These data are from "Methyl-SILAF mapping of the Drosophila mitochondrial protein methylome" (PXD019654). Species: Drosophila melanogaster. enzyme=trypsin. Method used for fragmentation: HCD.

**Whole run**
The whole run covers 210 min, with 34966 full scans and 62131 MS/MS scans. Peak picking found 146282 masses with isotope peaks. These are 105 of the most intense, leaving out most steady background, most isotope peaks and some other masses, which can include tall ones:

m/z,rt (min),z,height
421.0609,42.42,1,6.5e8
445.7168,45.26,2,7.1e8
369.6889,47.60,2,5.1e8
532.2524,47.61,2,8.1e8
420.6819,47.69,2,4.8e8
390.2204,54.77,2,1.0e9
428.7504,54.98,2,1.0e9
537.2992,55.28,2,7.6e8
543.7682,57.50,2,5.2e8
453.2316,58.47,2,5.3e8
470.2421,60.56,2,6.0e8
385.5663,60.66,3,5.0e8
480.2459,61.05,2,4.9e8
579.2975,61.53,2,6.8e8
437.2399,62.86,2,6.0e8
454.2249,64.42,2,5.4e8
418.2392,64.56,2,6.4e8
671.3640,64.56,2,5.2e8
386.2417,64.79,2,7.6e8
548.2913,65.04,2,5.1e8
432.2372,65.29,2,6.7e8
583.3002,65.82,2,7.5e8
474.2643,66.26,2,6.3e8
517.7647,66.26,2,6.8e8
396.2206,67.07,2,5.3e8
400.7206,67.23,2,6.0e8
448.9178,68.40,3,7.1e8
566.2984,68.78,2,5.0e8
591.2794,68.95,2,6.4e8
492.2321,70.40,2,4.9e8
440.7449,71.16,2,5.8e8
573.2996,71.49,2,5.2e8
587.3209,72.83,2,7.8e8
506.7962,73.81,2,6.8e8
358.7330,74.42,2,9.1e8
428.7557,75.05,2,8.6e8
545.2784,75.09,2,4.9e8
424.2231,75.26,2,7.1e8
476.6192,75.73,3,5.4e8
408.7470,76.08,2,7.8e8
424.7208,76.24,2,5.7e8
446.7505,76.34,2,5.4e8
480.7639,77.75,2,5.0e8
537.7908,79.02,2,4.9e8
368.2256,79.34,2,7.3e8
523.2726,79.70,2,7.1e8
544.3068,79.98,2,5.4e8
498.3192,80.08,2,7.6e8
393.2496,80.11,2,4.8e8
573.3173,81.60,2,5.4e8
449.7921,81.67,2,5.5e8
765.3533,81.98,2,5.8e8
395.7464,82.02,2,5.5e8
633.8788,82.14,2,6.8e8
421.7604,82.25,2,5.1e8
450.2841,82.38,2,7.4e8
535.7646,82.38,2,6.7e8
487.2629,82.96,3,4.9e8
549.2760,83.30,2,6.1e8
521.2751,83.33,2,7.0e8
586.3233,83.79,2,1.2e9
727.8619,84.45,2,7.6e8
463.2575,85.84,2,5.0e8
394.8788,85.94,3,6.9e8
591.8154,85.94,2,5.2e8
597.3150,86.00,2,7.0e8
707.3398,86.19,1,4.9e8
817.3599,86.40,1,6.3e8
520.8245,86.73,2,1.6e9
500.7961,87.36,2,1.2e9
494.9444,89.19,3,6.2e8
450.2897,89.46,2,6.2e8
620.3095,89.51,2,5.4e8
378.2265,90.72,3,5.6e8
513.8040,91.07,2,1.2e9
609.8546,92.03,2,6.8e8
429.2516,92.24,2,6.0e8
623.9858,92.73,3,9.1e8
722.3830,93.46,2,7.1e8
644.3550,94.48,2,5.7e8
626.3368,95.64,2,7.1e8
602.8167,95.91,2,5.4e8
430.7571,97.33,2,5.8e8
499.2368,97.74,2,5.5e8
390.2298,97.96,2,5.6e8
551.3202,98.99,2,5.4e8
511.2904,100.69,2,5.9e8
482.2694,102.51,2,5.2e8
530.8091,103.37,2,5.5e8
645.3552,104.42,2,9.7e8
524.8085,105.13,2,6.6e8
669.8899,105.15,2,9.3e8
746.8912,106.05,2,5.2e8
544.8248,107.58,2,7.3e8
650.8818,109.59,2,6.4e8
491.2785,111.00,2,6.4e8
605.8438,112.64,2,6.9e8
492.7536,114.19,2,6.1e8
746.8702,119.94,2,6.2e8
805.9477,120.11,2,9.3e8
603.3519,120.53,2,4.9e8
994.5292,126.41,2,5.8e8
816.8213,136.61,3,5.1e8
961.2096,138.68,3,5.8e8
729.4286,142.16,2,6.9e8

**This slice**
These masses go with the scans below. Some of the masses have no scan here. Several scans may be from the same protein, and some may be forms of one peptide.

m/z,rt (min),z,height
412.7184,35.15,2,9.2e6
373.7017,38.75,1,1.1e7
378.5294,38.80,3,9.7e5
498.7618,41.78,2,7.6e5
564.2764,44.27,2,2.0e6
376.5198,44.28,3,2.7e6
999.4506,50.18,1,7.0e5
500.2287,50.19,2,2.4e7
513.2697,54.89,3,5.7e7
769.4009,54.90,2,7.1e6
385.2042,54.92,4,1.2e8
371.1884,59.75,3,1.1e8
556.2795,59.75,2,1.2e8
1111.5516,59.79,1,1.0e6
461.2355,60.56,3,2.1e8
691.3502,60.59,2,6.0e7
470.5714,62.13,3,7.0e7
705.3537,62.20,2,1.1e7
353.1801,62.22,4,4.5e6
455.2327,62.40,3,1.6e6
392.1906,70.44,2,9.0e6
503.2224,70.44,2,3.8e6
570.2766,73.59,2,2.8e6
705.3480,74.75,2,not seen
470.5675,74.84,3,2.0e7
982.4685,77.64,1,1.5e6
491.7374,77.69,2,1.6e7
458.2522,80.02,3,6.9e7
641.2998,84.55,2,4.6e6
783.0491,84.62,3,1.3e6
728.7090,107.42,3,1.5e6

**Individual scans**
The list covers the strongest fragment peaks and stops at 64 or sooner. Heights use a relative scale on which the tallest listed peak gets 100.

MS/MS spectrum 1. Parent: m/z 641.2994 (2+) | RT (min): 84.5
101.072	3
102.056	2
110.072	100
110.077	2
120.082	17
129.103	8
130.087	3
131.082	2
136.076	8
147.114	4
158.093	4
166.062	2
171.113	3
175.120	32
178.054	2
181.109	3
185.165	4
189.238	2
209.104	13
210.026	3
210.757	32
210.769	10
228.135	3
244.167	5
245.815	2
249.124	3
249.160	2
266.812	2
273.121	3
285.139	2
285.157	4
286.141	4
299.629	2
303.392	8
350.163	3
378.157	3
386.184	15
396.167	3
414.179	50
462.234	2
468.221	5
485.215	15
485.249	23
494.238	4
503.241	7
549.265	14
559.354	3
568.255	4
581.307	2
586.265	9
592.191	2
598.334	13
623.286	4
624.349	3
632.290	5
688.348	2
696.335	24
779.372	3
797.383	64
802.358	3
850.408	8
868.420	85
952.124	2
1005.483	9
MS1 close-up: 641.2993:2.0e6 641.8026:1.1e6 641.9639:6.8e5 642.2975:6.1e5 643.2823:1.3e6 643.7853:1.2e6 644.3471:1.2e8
First choice: [+27.9949]-TFHATFSTADR 0.85
From: Probable enoyl-CoA hydratase, mitochondrial (Echs1, Q7JR58)
Peaks accounted for:
- 102.056: a1+
- 110.072: imm H
- 120.082: imm F
- 158.093: y1-NH3+
- 175.120: y1+
- 181.109: HA-CO internal
- 209.104: HA internal
- 249.124: a2+
- 273.121: y2-NH3+
- 386.184: a3+
- 396.167: b3-H2O+
- 414.179: b3+
- 462.234: y4+
- 485.215: b4+
- 494.238: y9-H2O++
- 503.241: y9++
- 549.265: y5+
- 568.255: b5-H2O+
- 586.265: b5+
- 632.290: precursor-H2O++
- 696.335: y6+
- 779.372: y7-H2O+
- 797.383: y7+
- 802.358: b7-H2O+
- 850.408: y8-H2O+
- 868.420: y8+
- 1005.483: y9+

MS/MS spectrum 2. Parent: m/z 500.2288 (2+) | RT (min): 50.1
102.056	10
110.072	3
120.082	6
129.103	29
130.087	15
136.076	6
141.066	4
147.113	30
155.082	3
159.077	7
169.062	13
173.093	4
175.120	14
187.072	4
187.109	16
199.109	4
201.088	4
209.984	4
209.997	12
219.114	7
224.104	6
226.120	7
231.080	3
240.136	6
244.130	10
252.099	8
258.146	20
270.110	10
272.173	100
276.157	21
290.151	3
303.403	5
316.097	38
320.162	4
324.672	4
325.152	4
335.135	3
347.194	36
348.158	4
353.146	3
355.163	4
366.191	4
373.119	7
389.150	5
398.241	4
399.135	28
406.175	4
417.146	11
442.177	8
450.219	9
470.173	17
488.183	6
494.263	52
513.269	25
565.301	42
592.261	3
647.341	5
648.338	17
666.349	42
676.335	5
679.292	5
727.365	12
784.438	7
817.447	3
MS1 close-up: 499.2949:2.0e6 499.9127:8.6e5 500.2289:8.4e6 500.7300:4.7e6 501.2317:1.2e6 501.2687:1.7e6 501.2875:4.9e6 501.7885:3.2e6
First choice: EGM[+15.9949]TAFAEK 0.99
From: Probable enoyl-CoA hydratase, mitochondrial (Echs1, Q7JR58)
Peaks accounted for:
- 102.056: a1+
- 120.082: imm F
- 129.103: y1-H2O+
- 130.087: y1-NH3+
- 147.113: y1+
- 155.082: TA-H2O internal
- 159.077: a2+
- 169.062: b2-H2O+
- 173.093: TA internal
- 187.072: b2+
- 201.088: AE internal
- 219.114: AF internal
- 258.146: y2-H2O+
- 270.110: b3-CH4SO+
- 276.157: y2+
- 290.151: AFA internal
- 316.097: b3-H2O+
- 320.162: TAF internal
- 324.672: y6-H2O++
- 347.194: y3+
- 348.158: FAE internal
- 417.146: b4-H2O+
- 488.183: b5-H2O+
- 494.263: y4+
- 565.301: y5+
- 648.338: y6-H2O+
- 666.349: y6+

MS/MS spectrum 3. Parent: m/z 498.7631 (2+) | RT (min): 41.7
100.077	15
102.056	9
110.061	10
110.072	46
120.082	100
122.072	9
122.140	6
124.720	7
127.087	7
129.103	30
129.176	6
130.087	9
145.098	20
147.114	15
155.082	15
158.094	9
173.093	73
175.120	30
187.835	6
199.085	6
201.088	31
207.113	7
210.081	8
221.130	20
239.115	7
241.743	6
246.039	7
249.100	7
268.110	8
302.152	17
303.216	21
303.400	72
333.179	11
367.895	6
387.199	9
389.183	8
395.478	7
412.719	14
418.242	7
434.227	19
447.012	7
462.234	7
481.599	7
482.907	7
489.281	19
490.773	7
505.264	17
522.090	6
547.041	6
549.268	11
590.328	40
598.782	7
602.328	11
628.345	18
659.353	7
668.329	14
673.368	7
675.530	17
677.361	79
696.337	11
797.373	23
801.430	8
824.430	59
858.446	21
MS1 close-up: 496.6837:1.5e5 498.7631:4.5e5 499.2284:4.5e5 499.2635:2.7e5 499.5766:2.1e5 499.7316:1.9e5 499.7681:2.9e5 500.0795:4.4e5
First choice: ATFSTADRK 0.99
From: Probable enoyl-CoA hydratase, mitochondrial (Echs1, Q7JR58)
Peaks accounted for:
- 120.082: imm F
- 129.103: y1-H2O+
- 130.087: y1-NH3+
- 145.098: a2+
- 147.114: y1+
- 155.082: b2-H2O+
- 173.093: b2+
- 302.152: b3-H2O+
- 303.216: y2+
- 389.183: b4-H2O+
- 412.719: y7++
- 418.242: y3+
- 489.281: y4+
- 590.328: y5+
- 659.353: y6-H2O+
- 677.361: y6+
- 824.430: y7+

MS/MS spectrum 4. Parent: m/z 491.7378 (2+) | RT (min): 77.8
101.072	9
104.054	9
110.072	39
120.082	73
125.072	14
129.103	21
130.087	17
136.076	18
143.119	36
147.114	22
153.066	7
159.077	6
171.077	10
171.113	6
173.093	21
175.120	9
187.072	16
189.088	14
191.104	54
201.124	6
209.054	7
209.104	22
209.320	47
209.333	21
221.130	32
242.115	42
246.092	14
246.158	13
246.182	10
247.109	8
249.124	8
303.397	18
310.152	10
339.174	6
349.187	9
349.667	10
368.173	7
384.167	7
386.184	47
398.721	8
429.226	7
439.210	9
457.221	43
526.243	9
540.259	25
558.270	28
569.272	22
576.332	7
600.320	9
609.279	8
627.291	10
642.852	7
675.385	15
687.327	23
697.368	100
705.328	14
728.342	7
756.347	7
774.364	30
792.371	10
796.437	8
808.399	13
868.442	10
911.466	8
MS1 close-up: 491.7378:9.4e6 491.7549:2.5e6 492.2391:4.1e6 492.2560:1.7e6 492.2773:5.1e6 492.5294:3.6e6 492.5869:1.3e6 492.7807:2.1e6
First choice: TFHATFSTA 0.99
From: Probable enoyl-CoA hydratase, mitochondrial (Echs1, Q7JR58)
Peaks accounted for:
- 110.072: imm H
- 120.082: imm F
- 173.093: y2-H2O+
- 191.104: y2+
- 221.130: a2+
- 249.124: b2+
- 310.152: HAT internal
- 368.173: b3-H2O+
- 386.184: b3+
- 429.226: a4+
- 439.210: b4-H2O+
- 457.221: b4+
- 540.259: b5-H2O+
- 558.270: b5+
- 687.327: b6-H2O+
- 774.364: b7-H2O+
- 792.371: b7+

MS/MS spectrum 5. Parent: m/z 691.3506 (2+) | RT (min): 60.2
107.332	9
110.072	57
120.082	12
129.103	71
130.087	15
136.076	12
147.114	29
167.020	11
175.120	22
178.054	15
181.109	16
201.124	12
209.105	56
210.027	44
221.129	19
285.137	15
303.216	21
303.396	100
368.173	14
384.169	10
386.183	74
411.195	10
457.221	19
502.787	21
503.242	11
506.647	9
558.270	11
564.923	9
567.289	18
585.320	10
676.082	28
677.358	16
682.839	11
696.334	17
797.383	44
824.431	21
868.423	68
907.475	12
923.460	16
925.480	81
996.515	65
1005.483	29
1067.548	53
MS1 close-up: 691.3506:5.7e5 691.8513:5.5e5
Against scan 3, the neutral mass is about 385.17 Da heavier. Recurring here: scan 3's y1+, y2+, y6+ and y7+. Shifted by that mass: that scan's b2+ to 558.270 (b5+ here).
First choice: TFHATFSTADRK 0.99
From: Probable enoyl-CoA hydratase, mitochondrial (Echs1, Q7JR58)
Peaks accounted for:
- 110.072: imm H
- 120.082: imm F
- 129.103: y1-H2O+
- 130.087: y1-NH3+
- 147.114: y1+
- 181.109: HA-CO internal
- 209.105: HA internal
- 221.129: a2+
- 285.137: FH internal
- 303.216: y2+
- 368.173: b3-H2O+
- 386.183: b3+
- 457.221: b4+
- 558.270: b5+
- 567.289: y10++
- 677.358: y6+
- 682.839: precursor-NH3++
- 824.431: y7+
- 907.475: y8-H2O+
- 925.480: y8+
- 996.515: y9+

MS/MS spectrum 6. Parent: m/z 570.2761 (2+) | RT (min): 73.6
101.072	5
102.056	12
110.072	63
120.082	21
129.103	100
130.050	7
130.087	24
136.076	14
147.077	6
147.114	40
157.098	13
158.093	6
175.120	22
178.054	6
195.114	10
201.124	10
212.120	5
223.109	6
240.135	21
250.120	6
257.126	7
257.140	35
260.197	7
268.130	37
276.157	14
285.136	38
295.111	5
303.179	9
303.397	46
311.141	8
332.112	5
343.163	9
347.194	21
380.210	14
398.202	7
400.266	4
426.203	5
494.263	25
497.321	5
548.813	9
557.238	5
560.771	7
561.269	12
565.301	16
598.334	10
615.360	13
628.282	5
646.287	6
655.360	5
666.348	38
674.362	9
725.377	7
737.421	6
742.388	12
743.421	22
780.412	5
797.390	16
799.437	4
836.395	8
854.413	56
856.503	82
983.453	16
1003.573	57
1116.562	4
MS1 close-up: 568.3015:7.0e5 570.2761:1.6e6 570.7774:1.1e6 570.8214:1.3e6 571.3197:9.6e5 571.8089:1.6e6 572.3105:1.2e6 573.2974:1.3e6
Relative to scan 2, the neutral mass is about 140.09 Da heavier. The peaks in common include that scan's y1+, y2+, y3+, y4+, y5+ and y6+.
First choice: [+27.9949]-KEGMTAFAEK 0.90
From: Probable enoyl-CoA hydratase, mitochondrial (Echs1, Q7JR58)
Peaks accounted for:
- 102.056: imm E
- 120.082: imm F
- 129.103: a1+
- 130.087: y1-NH3+
- 147.114: y1+
- 157.098: b1+
- 268.130: b2-H2O+
- 276.157: y2+
- 343.163: b3+
- 347.194: y3+
- 494.263: y4+
- 557.238: b5-H2O+
- 561.269: precursor-H2O++
- 565.301: y5+
- 628.282: b6-H2O+
- 646.287: b6+
- 666.348: y6+
- 797.390: y7+
- 836.395: y8-H2O+
- 854.413: y8+
- 983.453: y9+

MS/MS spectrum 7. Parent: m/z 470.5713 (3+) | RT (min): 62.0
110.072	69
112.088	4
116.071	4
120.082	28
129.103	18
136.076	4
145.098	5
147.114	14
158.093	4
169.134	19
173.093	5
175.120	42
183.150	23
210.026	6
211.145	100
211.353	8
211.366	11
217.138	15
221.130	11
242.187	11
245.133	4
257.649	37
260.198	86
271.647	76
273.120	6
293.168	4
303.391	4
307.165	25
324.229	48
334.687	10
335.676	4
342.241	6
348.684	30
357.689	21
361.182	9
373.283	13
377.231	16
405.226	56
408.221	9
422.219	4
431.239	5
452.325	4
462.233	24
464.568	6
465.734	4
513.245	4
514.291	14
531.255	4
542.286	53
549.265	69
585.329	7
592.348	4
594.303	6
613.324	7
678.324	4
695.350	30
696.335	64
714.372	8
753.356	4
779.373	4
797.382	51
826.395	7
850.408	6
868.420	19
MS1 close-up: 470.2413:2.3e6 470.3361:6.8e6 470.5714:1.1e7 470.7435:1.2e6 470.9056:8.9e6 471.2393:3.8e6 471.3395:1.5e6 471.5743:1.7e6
Against scan 1, the neutral mass is about 128.11 Da heavier. The peaks in common include that scan's y1+, y4+, y5+, y6+, y7+ and y8+. Shifted by that mass: that scan's b3+ to 542.286 (b4+ here), b4+ to 613.324 (b5+ here), b5+ to 714.372 (b6+ here).
First choice: RTFHATFSTADR 0.99
From: Probable enoyl-CoA hydratase, mitochondrial (Echs1, Q7JR58)
Peaks accounted for:
- 110.072: imm H
- 112.088: imm R-NH3
- 120.082: imm F
- 145.098: AT-CO internal
- 158.093: y1-NH3+
- 173.093: AT internal
- 175.120: y1+
- 271.647: b4++
- 273.120: y2-NH3+
- 307.165: b5++
- 348.684: b6-H2O++
- 357.689: b6++
- 361.182: y3+
- 377.231: a3+
- 405.226: b3+
- 422.219: b7-H2O++
- 462.233: y4+
- 464.568: precursor-H2O+++
- 465.734: b8-H2O++
- 514.291: a4+
- 531.255: y5-H2O+
- 542.286: b4+
- 549.265: y5+
- 585.329: a5+
- 613.324: b5+
- 678.324: y6-H2O+
- 696.335: y6+
- 714.372: b6+
- 779.373: y7-H2O+
- 797.382: y7+
- 850.408: y8-H2O+
- 868.420: y8+

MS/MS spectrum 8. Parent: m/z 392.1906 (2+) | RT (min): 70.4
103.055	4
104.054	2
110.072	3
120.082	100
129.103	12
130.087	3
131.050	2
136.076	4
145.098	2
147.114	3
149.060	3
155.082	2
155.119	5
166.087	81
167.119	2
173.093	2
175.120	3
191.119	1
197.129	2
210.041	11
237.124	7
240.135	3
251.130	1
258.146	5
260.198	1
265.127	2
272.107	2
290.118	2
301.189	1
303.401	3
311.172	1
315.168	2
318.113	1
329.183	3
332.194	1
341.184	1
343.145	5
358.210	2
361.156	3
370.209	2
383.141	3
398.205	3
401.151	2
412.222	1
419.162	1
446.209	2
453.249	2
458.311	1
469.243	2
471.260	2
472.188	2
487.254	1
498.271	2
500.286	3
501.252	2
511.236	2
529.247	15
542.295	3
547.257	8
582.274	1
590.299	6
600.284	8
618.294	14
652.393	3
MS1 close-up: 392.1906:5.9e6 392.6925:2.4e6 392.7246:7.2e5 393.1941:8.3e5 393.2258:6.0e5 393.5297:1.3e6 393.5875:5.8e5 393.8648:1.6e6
First choice: KEGMTAF 0.95
From: Probable enoyl-CoA hydratase, mitochondrial (Echs1, Q7JR58)
Peaks accounted for:
- 104.054: imm M
- 120.082: imm F
- 145.098: TA-CO internal
- 155.082: TA-H2O internal
- 166.087: y1+
- 173.093: TA internal
- 237.124: y2+
- 240.135: b2-H2O+
- 258.146: b2+
- 265.127: b5-H2O++
- 272.107: GMT-H2O internal
- 290.118: GMT internal
- 315.168: b3+
- 318.113: EGM internal
- 361.156: GMTA internal
- 419.162: EGMT internal
- 446.209: b4+
- 529.247: b5-H2O+
- 547.257: b5+
- 590.299: a6+
- 600.284: b6-H2O+
- 618.294: b6+

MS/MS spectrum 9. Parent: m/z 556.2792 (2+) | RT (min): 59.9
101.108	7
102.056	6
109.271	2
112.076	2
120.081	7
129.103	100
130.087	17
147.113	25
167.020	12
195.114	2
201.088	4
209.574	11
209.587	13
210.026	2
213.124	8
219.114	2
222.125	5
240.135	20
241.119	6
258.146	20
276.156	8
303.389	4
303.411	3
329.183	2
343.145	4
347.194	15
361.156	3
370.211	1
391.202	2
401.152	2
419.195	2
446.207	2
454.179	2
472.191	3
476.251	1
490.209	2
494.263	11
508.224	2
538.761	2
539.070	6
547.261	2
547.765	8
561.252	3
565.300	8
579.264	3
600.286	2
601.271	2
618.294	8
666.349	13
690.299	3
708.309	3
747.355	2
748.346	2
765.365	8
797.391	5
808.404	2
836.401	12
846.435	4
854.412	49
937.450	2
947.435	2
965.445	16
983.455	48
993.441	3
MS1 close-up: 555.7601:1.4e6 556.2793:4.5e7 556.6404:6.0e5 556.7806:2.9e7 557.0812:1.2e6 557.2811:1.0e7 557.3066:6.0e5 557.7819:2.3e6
Relative to scan 6, the neutral mass is about 27.99 Da lighter. Shared peaks include scan 6's y2+, y3+, y4+, y5+, y6+, y7+, y8+ and y9+. Shifted by that mass: scan 6's b6+ to 618.294.
First choice: KEGMTAFAEK 0.99
From: Probable enoyl-CoA hydratase, mitochondrial (Echs1, Q7JR58)
Peaks accounted for:
- 101.108: a1+
- 102.056: imm E
- 120.081: imm F
- 129.103: y1-H2O+
- 130.087: y1-NH3+
- 147.113: y1+
- 201.088: AE internal
- 219.114: AF internal
- 240.135: b2-H2O+
- 241.119: b2-NH3+
- 258.146: b2+
- 276.156: y2+
- 329.183: y3-H2O+
- 347.194: y3+
- 361.156: GMTA internal
- 391.202: TAFA internal
- 419.195: y8-NH3++
- 446.207: b4+
- 476.251: y4-H2O+
- 494.263: y4+
- 547.261: b5+
- 547.765: precursor-NH3++
- 565.300: y5+
- 600.286: b6-H2O+
- 601.271: b6-NH3+
- 618.294: b6+
- 666.349: y6+
- 747.355: b7-H2O+
- 765.365: b7+
- 797.391: y7+
- 808.404: a8+
- 836.401: b8+
- 854.412: y8+
- 937.450: a9+
- 947.435: b9-H2O+
- 965.445: b9+
- 983.455: y9+

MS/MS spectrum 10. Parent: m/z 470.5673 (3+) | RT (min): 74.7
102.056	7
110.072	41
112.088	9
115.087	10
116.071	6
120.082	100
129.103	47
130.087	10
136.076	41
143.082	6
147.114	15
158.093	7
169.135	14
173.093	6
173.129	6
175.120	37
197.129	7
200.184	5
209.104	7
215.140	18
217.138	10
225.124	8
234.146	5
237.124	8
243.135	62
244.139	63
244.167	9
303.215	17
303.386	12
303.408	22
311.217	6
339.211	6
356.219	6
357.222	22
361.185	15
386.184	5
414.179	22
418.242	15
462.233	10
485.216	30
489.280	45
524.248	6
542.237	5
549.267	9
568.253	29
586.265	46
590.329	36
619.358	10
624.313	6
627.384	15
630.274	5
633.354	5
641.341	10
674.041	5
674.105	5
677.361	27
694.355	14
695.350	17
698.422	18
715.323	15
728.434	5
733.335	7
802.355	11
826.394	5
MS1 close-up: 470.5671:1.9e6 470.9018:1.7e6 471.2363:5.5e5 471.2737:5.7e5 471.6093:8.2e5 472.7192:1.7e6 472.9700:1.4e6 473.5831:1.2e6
Compared with scan 5, this peptide measures about 27.99 Da heavier. The peaks in common include scan 5's y1+, y2+ and y6+. Shifted by that mass: that scan's b3+ to 414.179, b4+ to 485.216, b5+ to 586.265.
First choice: [+27.9949]-TFHATFSTADRK 0.80
From: Probable enoyl-CoA hydratase, mitochondrial (Echs1, Q7JR58), if the peptide is right
Peaks accounted for:
- 102.056: a1+
- 110.072: imm H
- 112.088: imm R-NH3
- 120.082: imm F
- 129.103: y1-H2O+
- 130.087: y1-NH3+
- 147.114: y1+
- 173.093: AT internal
- 209.104: HA internal
- 303.215: y2+
- 386.184: a3+
- 414.179: b3+
- 418.242: y3+
- 485.216: b4+
- 489.280: y4+
- 568.253: b5-H2O+
- 586.265: b5+
- 590.329: y5+
- 677.361: y6+
- 715.323: b6-H2O+
- 733.335: b6+
- 802.355: b7-H2O+

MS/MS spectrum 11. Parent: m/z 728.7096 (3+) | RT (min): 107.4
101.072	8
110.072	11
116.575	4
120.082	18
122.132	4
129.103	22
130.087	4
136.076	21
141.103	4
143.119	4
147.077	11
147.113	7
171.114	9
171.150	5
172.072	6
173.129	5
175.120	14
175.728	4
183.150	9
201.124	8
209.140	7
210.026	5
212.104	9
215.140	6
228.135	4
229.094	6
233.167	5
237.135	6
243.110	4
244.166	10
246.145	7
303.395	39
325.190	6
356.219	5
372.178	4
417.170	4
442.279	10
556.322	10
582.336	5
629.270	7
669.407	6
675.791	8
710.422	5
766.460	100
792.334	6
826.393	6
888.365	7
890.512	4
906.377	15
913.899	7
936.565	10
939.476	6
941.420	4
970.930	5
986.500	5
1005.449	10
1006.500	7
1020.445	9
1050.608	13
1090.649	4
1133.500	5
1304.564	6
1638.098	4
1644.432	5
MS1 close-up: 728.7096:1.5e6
First choice: ESFHGAYNVQNGLPLNPIGR via the M+1 peak 0.99
From: SD14666p (CG4098, Q8MQV8)
Peaks accounted for:
- 101.072: imm Q
- 110.072: imm H
- 116.575: y2++
- 120.082: imm F
- 136.076: imm Y
- 143.119: GL-CO internal
- 171.114: GL internal
- 172.072: NG internal
- 175.120: y1+
- 212.104: NP internal
- 228.135: VQ internal
- 243.110: QN internal
- 325.190: PLN internal
- 442.279: y4+
- 556.322: y5+
- 629.270: b6+
- 669.407: y6+
- 766.460: y7+
- 792.334: b7+
- 888.365: b8-H2O+
- 906.377: b8+
- 936.565: y9+
- 1005.449: b9+
- 1050.608: y10+
- 1133.500: b10+
- 1304.564: b12+

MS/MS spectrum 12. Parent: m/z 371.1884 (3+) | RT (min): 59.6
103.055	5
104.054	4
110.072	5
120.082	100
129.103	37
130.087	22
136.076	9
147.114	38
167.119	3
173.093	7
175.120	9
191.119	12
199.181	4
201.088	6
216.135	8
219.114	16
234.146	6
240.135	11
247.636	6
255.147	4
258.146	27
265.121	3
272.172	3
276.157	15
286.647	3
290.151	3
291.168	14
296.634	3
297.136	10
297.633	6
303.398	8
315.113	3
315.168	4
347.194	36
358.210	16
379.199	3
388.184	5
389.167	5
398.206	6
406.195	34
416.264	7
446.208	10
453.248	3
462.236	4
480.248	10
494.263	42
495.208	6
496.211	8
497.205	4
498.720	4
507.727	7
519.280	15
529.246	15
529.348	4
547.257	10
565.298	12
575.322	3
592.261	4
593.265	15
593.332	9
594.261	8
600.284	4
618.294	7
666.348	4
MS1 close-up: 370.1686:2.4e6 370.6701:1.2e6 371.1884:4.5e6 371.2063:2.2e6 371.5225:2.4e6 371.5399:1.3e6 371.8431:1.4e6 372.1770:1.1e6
Same neutral mass as scan 9, at another charge and at about the same time. Recurring here: scan 9's b5+, b6+, y1+, y2+, y3+, y4+, y5+ and y6+.
First choice: KEGMTAFAEK 0.99
From: Probable enoyl-CoA hydratase, mitochondrial (Echs1, Q7JR58)
Peaks accounted for:
- 104.054: imm M
- 120.082: imm F
- 129.103: y1-H2O+
- 130.087: y1-NH3+
- 147.114: y1+
- 173.093: TA internal
- 191.119: AF-CO internal
- 201.088: AE internal
- 219.114: AF internal
- 240.135: b2-H2O+
- 247.636: y4++
- 258.146: b2+
- 276.157: y2+
- 290.151: AFA internal
- 315.168: b3+
- 347.194: y3+
- 446.208: b4+
- 494.263: y4+
- 529.246: b5-H2O+
- 547.257: b5+
- 565.298: y5+
- 600.284: b6-H2O+
- 618.294: b6+
- 666.348: y6+

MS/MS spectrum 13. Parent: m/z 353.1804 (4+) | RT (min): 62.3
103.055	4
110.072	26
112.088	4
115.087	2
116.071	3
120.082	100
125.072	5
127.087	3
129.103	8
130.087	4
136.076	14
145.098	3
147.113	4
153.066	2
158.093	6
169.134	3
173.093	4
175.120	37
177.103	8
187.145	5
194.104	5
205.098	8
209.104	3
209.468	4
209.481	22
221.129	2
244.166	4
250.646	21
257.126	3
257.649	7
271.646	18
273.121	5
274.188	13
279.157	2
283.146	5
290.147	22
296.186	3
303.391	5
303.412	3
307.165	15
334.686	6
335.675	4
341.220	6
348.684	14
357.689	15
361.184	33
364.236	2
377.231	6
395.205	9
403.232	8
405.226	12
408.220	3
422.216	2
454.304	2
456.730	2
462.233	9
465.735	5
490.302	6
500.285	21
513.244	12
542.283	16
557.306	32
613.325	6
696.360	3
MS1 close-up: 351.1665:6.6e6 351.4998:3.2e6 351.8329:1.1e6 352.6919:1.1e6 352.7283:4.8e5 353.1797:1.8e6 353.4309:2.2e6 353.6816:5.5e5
Same neutral mass as scan 7, in a different charge state and at about the same time. Recurring here: scan 7's b4+, b4++, b5+, b5++, b6++, y1+, y3+ and y4+.
First choice: RTFHATFSTADR 0.99
From: Probable enoyl-CoA hydratase, mitochondrial (Echs1, Q7JR58)
Peaks accounted for:
- 110.072: imm H
- 112.088: imm R-NH3
- 120.082: imm F
- 145.098: AT-CO internal
- 158.093: y1-NH3+
- 173.093: AT internal
- 175.120: y1+
- 209.104: HA internal
- 271.646: b4++
- 273.121: y2-NH3+
- 290.147: y2+
- 307.165: b5++
- 348.684: b6-H2O++
- 357.689: b6++
- 361.184: y3+
- 377.231: a3+
- 405.226: b3+
- 422.216: b7-H2O++
- 462.233: y4+
- 465.735: b8-H2O++
- 542.283: b4+
- 613.325: b5+
- 696.360: b6-H2O+

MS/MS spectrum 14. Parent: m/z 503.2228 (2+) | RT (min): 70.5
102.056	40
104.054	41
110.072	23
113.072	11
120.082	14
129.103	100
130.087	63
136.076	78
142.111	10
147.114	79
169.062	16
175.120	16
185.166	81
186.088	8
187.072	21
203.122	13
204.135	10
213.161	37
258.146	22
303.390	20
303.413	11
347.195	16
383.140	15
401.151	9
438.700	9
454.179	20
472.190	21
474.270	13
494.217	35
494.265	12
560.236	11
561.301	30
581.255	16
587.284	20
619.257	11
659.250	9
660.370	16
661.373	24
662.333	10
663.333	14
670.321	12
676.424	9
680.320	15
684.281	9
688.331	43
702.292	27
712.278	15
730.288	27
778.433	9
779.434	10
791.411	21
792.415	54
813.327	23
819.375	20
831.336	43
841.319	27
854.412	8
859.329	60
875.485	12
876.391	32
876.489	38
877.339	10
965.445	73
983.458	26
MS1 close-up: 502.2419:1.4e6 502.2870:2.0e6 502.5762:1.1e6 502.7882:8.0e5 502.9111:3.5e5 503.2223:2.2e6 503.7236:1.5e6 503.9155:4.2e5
First choice: no reliable match

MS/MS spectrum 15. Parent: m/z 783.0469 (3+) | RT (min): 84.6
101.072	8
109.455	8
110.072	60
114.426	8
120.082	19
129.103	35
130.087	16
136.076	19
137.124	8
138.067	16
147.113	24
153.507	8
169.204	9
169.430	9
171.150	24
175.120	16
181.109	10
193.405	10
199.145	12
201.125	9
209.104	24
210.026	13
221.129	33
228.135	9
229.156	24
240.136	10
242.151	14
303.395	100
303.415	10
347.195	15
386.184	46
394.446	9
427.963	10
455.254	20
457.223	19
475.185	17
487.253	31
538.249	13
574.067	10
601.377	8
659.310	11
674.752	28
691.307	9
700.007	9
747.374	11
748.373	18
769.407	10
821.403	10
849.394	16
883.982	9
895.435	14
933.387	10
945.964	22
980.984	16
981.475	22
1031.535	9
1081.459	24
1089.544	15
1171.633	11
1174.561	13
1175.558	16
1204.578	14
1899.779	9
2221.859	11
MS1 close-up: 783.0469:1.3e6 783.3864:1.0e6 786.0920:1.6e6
First choice: TFHATFSTADRKEGMTAFAEK via the M+1 peak 0.90
From: Probable enoyl-CoA hydratase, mitochondrial (Echs1, Q7JR58)
Peaks accounted for:
- 110.072: imm H
- 120.082: imm F
- 129.103: y1-H2O+
- 130.087: y1-NH3+
- 147.113: y1+
- 221.129: a2+
- 347.195: y3+
- 386.184: b3+
- 457.223: b4+
- 700.007: y19+++
- 821.403: y15++
- 980.984: y18++

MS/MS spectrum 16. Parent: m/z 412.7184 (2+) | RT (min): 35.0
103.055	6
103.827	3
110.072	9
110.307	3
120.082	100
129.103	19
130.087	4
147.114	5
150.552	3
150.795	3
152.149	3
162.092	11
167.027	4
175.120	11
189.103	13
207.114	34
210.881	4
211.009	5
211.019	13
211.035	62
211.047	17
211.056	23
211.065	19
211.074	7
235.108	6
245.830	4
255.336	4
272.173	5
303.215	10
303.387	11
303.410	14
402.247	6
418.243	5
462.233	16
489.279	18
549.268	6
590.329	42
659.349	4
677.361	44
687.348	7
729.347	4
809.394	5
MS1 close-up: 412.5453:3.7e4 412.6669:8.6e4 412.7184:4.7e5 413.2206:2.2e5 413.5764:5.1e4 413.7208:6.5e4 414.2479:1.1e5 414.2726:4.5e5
Against scan 3, the neutral mass is about 172.09 Da lighter. Shared peaks include scan 3's y1+, y2+, y3+, y4+, y5+ and y6+.
First choice: FSTADRK 0.99
From: Probable enoyl-CoA hydratase, mitochondrial (Echs1, Q7JR58)
Peaks accounted for:
- 120.082: imm F
- 129.103: y1-H2O+
- 130.087: y1-NH3+
- 147.114: y1+
- 207.114: a2+
- 235.108: b2+
- 303.215: y2+
- 418.243: y3+
- 489.279: y4+
- 590.329: y5+
- 659.349: y6-H2O+
- 677.361: y6+

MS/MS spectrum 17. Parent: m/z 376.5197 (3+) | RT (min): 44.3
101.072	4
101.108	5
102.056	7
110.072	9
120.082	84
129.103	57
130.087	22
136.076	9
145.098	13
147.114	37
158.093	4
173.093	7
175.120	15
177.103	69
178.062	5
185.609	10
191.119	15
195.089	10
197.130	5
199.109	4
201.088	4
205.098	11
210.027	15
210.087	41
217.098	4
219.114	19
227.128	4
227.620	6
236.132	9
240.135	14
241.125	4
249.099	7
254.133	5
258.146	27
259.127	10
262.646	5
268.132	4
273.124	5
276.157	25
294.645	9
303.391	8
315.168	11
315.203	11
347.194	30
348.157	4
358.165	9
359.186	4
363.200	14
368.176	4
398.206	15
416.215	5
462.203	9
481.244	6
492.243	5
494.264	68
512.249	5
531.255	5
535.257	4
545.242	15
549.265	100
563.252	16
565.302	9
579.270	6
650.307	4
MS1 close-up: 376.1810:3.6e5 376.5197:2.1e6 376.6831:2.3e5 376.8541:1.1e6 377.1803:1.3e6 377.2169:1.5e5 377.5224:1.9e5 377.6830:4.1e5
Relative to scan 9, the neutral mass is about 15.99 Da heavier. The peaks in common include scan 9's b2+, y1+, y2+, y3+, y4+ and y5+. Moved by the same mass: that scan's b4+ to 462.203, b5+ to 563.252.
First choice: KEGM[+15.9949]TAFAEK 0.99
From: Probable enoyl-CoA hydratase, mitochondrial (Echs1, Q7JR58)
Peaks accounted for:
- 101.108: a1+
- 102.056: imm E
- 120.082: imm F
- 129.103: y1-H2O+
- 130.087: y1-NH3+
- 147.114: y1+
- 240.135: b2-H2O+
- 258.146: b2+
- 259.127: y2-NH3+
- 273.124: b5-H2O++
- 276.157: y2+
- 315.168: b3+
- 347.194: y3+
- 348.157: FAE internal
- 398.206: b4-CH4SO+
- 462.203: b4+
- 494.264: y4+
- 535.257: a5+
- 545.242: b5-H2O+
- 563.252: b5+
- 565.302: y5+

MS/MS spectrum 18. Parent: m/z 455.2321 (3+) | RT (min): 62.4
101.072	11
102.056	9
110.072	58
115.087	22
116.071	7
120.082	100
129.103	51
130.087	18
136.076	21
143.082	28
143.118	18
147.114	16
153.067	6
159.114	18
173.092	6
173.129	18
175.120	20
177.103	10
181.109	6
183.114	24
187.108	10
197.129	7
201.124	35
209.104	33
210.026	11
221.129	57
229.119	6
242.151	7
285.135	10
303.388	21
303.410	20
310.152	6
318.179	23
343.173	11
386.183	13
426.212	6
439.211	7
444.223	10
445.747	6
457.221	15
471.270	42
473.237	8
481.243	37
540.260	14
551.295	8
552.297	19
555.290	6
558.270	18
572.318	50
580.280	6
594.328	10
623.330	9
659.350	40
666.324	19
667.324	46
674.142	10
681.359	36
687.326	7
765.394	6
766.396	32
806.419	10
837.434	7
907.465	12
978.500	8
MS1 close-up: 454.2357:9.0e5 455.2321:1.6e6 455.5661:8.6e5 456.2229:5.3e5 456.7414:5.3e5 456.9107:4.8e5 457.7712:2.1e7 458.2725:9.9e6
Relative to scan 5, the neutral mass is about 18.01 Da lighter. Recurring here: that scan's b3+, b4+, b5+ and y1+. Shifted by that mass: scan 5's y6+ to 659.350, y7+ to 806.419, y8+ to 907.465, y9+ to 978.500.
First choice: TFHATFSTAD[-18.0106]RK 0.85
From: Probable enoyl-CoA hydratase, mitochondrial (Echs1, Q7JR58)
Peaks accounted for:
- 110.072: imm H
- 120.082: imm F
- 129.103: y1-H2O+
- 130.087: y1-NH3+
- 147.114: y1+
- 173.092: AT internal
- 181.109: HA-CO internal
- 209.104: HA internal
- 221.129: a2+
- 285.135: FH internal
- 310.152: HAT internal
- 386.183: b3+
- 426.212: TAD[-18.0106]R internal
- 439.211: b4-H2O+
- 457.221: b4+
- 471.270: y4+
- 481.243: y9-NH3++
- 540.260: b5-H2O+
- 555.290: y5-NH3+
- 558.270: b5+
- 572.318: y5+
- 659.350: y6+
- 687.326: b6-H2O+
- 806.419: y7+
- 907.465: y8+
- 978.500: y9+

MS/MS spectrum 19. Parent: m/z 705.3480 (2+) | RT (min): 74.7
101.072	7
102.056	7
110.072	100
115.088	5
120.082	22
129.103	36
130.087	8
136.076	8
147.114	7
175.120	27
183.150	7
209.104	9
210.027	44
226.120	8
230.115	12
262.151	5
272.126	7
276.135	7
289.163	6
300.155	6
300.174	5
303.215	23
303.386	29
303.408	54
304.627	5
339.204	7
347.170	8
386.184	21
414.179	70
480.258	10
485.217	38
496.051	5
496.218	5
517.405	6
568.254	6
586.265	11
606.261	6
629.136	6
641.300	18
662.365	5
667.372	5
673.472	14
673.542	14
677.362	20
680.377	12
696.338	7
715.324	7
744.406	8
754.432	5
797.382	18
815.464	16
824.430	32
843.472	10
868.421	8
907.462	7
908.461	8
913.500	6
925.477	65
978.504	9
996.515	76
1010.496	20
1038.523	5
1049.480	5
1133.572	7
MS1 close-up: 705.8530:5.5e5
Against scan 5, this peptide measures about 27.99 Da heavier. Shared peaks include scan 5's y1+, y2+, y6+, y7+, y8+ and y9+. Moved by the same mass: that scan's b3+ to 414.179, b4+ to 485.217, b5+ to 586.265.
First choice: [+27.9949]-TFHATFSTADRK 0.90
From: Probable enoyl-CoA hydratase, mitochondrial (Echs1, Q7JR58)
Peaks accounted for:
- 102.056: a1+
- 110.072: imm H
- 120.082: imm F
- 129.103: y1-H2O+
- 130.087: y1-NH3+
- 147.114: y1+
- 209.104: HA internal
- 303.215: y2+
- 386.184: a3+
- 414.179: b3+
- 485.217: b4+
- 568.254: b5-H2O+
- 586.265: b5+
- 677.362: y6+
- 696.338: precursor-H2O++
- 715.324: b6-H2O+
- 824.430: y7+
- 907.462: y8-H2O+
- 908.461: y8-NH3+
- 925.477: y8+
- 978.504: y9-H2O+
- 996.515: y9+
- 1133.572: y10+

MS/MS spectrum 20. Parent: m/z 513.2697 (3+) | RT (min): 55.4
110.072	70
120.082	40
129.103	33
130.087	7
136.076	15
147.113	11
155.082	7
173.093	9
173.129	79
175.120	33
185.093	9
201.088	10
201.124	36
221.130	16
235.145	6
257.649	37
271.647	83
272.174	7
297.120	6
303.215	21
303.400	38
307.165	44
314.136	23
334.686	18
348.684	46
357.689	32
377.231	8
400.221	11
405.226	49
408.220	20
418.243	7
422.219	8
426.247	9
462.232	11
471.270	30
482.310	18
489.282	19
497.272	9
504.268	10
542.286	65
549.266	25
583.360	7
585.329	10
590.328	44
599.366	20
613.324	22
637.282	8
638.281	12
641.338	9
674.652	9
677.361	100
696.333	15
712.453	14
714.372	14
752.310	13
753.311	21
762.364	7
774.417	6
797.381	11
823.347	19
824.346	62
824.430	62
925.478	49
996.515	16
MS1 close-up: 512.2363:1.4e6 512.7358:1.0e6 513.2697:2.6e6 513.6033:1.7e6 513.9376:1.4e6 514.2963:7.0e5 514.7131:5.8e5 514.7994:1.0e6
Relative to scan 13, the neutral mass is about 128.09 Da heavier. Recurring here: scan 13's b3+, b4+, b4++, b5+, b5++ and b6++. Moved by the same mass: that scan's y1+ to 303.215 (y2+ here), y2+ to 418.243 (y3+ here), y3+ to 489.282 (y4+ here), y4+ to 590.328 (y5+ here).
First choice: RTFHATFSTADRK 0.99
From: Probable enoyl-CoA hydratase, mitochondrial (Echs1, Q7JR58)
Peaks accounted for:
- 110.072: imm H
- 120.082: imm F
- 129.103: y1-H2O+
- 130.087: y1-NH3+
- 147.113: y1+
- 155.082: AT-H2O internal
- 173.093: AT internal
- 271.647: b4++
- 303.215: y2+
- 307.165: b5++
- 348.684: b6-H2O++
- 357.689: b6++
- 377.231: a3+
- 405.226: b3+
- 418.243: y3+
- 422.219: b7-H2O++
- 471.270: y4-H2O+
- 489.282: y4+
- 542.286: b4+
- 585.329: a5+
- 590.328: y5+
- 613.324: b5+
- 677.361: y6+
- 714.372: b6+
- 824.430: y7+
- 925.478: y8+
- 996.515: y9+

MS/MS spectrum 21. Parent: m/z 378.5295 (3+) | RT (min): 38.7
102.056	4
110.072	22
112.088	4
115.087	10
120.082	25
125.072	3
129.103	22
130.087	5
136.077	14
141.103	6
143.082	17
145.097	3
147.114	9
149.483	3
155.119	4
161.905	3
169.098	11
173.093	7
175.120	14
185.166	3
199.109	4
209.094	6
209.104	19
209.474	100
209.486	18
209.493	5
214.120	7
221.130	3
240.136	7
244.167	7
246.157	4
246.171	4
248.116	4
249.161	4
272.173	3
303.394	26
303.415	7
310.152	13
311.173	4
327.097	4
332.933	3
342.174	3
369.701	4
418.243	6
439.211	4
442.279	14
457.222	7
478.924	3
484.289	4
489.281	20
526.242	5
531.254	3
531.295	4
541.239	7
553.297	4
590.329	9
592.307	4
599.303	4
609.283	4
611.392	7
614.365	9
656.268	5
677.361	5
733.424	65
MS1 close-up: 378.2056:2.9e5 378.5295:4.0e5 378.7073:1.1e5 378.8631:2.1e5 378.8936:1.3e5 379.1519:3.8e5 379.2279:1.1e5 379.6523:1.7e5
Against scan 3, the neutral mass is about 137.06 Da heavier. The peaks in common include scan 3's y1+, y3+, y4+, y5+ and y6+. Shifted by that mass: scan 3's b2+ to 310.152 (b3+ here).
First choice: HATFSTADRK 0.99
From: Probable enoyl-CoA hydratase, mitochondrial (Echs1, Q7JR58)
Peaks accounted for:
- 110.072: imm H
- 112.088: imm R-NH3
- 120.082: imm F
- 129.103: y1-H2O+
- 130.087: y1-NH3+
- 147.114: y1+
- 209.104: b2+
- 310.152: b3+
- 418.243: y3+
- 439.211: b4-H2O+
- 457.222: b4+
- 489.281: y4+
- 526.242: b5-H2O+
- 590.329: y5+
- 677.361: y6+

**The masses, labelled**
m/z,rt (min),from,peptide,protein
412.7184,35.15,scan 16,FSTADRK,Echs1
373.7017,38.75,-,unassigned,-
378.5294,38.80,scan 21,HATFSTADRK,Echs1
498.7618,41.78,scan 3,ATFSTADRK,Echs1
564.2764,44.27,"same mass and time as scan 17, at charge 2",KEGM[+15.9949]TAFAEK,Echs1
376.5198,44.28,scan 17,KEGM[+15.9949]TAFAEK,Echs1
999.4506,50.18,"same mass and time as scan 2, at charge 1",EGM[+15.9949]TAFAEK,Echs1
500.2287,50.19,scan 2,EGM[+15.9949]TAFAEK,Echs1
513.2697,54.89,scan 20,RTFHATFSTADRK,Echs1
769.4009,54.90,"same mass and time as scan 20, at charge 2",RTFHATFSTADRK,Echs1
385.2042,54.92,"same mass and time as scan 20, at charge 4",RTFHATFSTADRK,Echs1
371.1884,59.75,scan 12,KEGMTAFAEK,Echs1
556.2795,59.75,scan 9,KEGMTAFAEK,Echs1
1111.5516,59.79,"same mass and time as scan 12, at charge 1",KEGMTAFAEK,Echs1
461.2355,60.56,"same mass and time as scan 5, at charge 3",TFHATFSTADRK,Echs1
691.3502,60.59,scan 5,TFHATFSTADRK,Echs1
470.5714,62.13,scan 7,RTFHATFSTADR,Echs1
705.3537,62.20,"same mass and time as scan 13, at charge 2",RTFHATFSTADR,Echs1
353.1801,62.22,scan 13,RTFHATFSTADR,Echs1
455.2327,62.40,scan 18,TFHATFSTAD[-18.0106]RK,Echs1
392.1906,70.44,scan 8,KEGMTAF,Echs1
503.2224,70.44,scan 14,unassigned,-
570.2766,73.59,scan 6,[+27.9949]-KEGMTAFAEK,Echs1
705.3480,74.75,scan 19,[+27.9949]-TFHATFSTADRK,Echs1
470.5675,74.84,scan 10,[+27.9949]-TFHATFSTADRK (uncertain),"Echs1, if the peptide is right"
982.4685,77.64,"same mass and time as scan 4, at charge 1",TFHATFSTA,Echs1
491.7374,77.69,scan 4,TFHATFSTA,Echs1
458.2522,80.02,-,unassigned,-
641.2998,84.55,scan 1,[+27.9949]-TFHATFSTADR,Echs1
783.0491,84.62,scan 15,TFHATFSTADRKEGMTAFAEK via the M+1 peak,Echs1
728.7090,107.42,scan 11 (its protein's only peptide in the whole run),ESFHGAYNVQNGLPLNPIGR via the M+1 peak,SD14666p (Q8MQV8) (rests on one peptide)

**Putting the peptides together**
- Scans 1, 2, 3, 4, 5, 6, 7, 8, 9, 12, 13, 15, 16, 17, 18, 19, 20 and 21: 12 peptides of Probable enoyl-CoA hydratase, mitochondrial (Echs1, Q7JR58). These scans cover residues 266-287 of its 295 residues. Scan 10 may belong here too.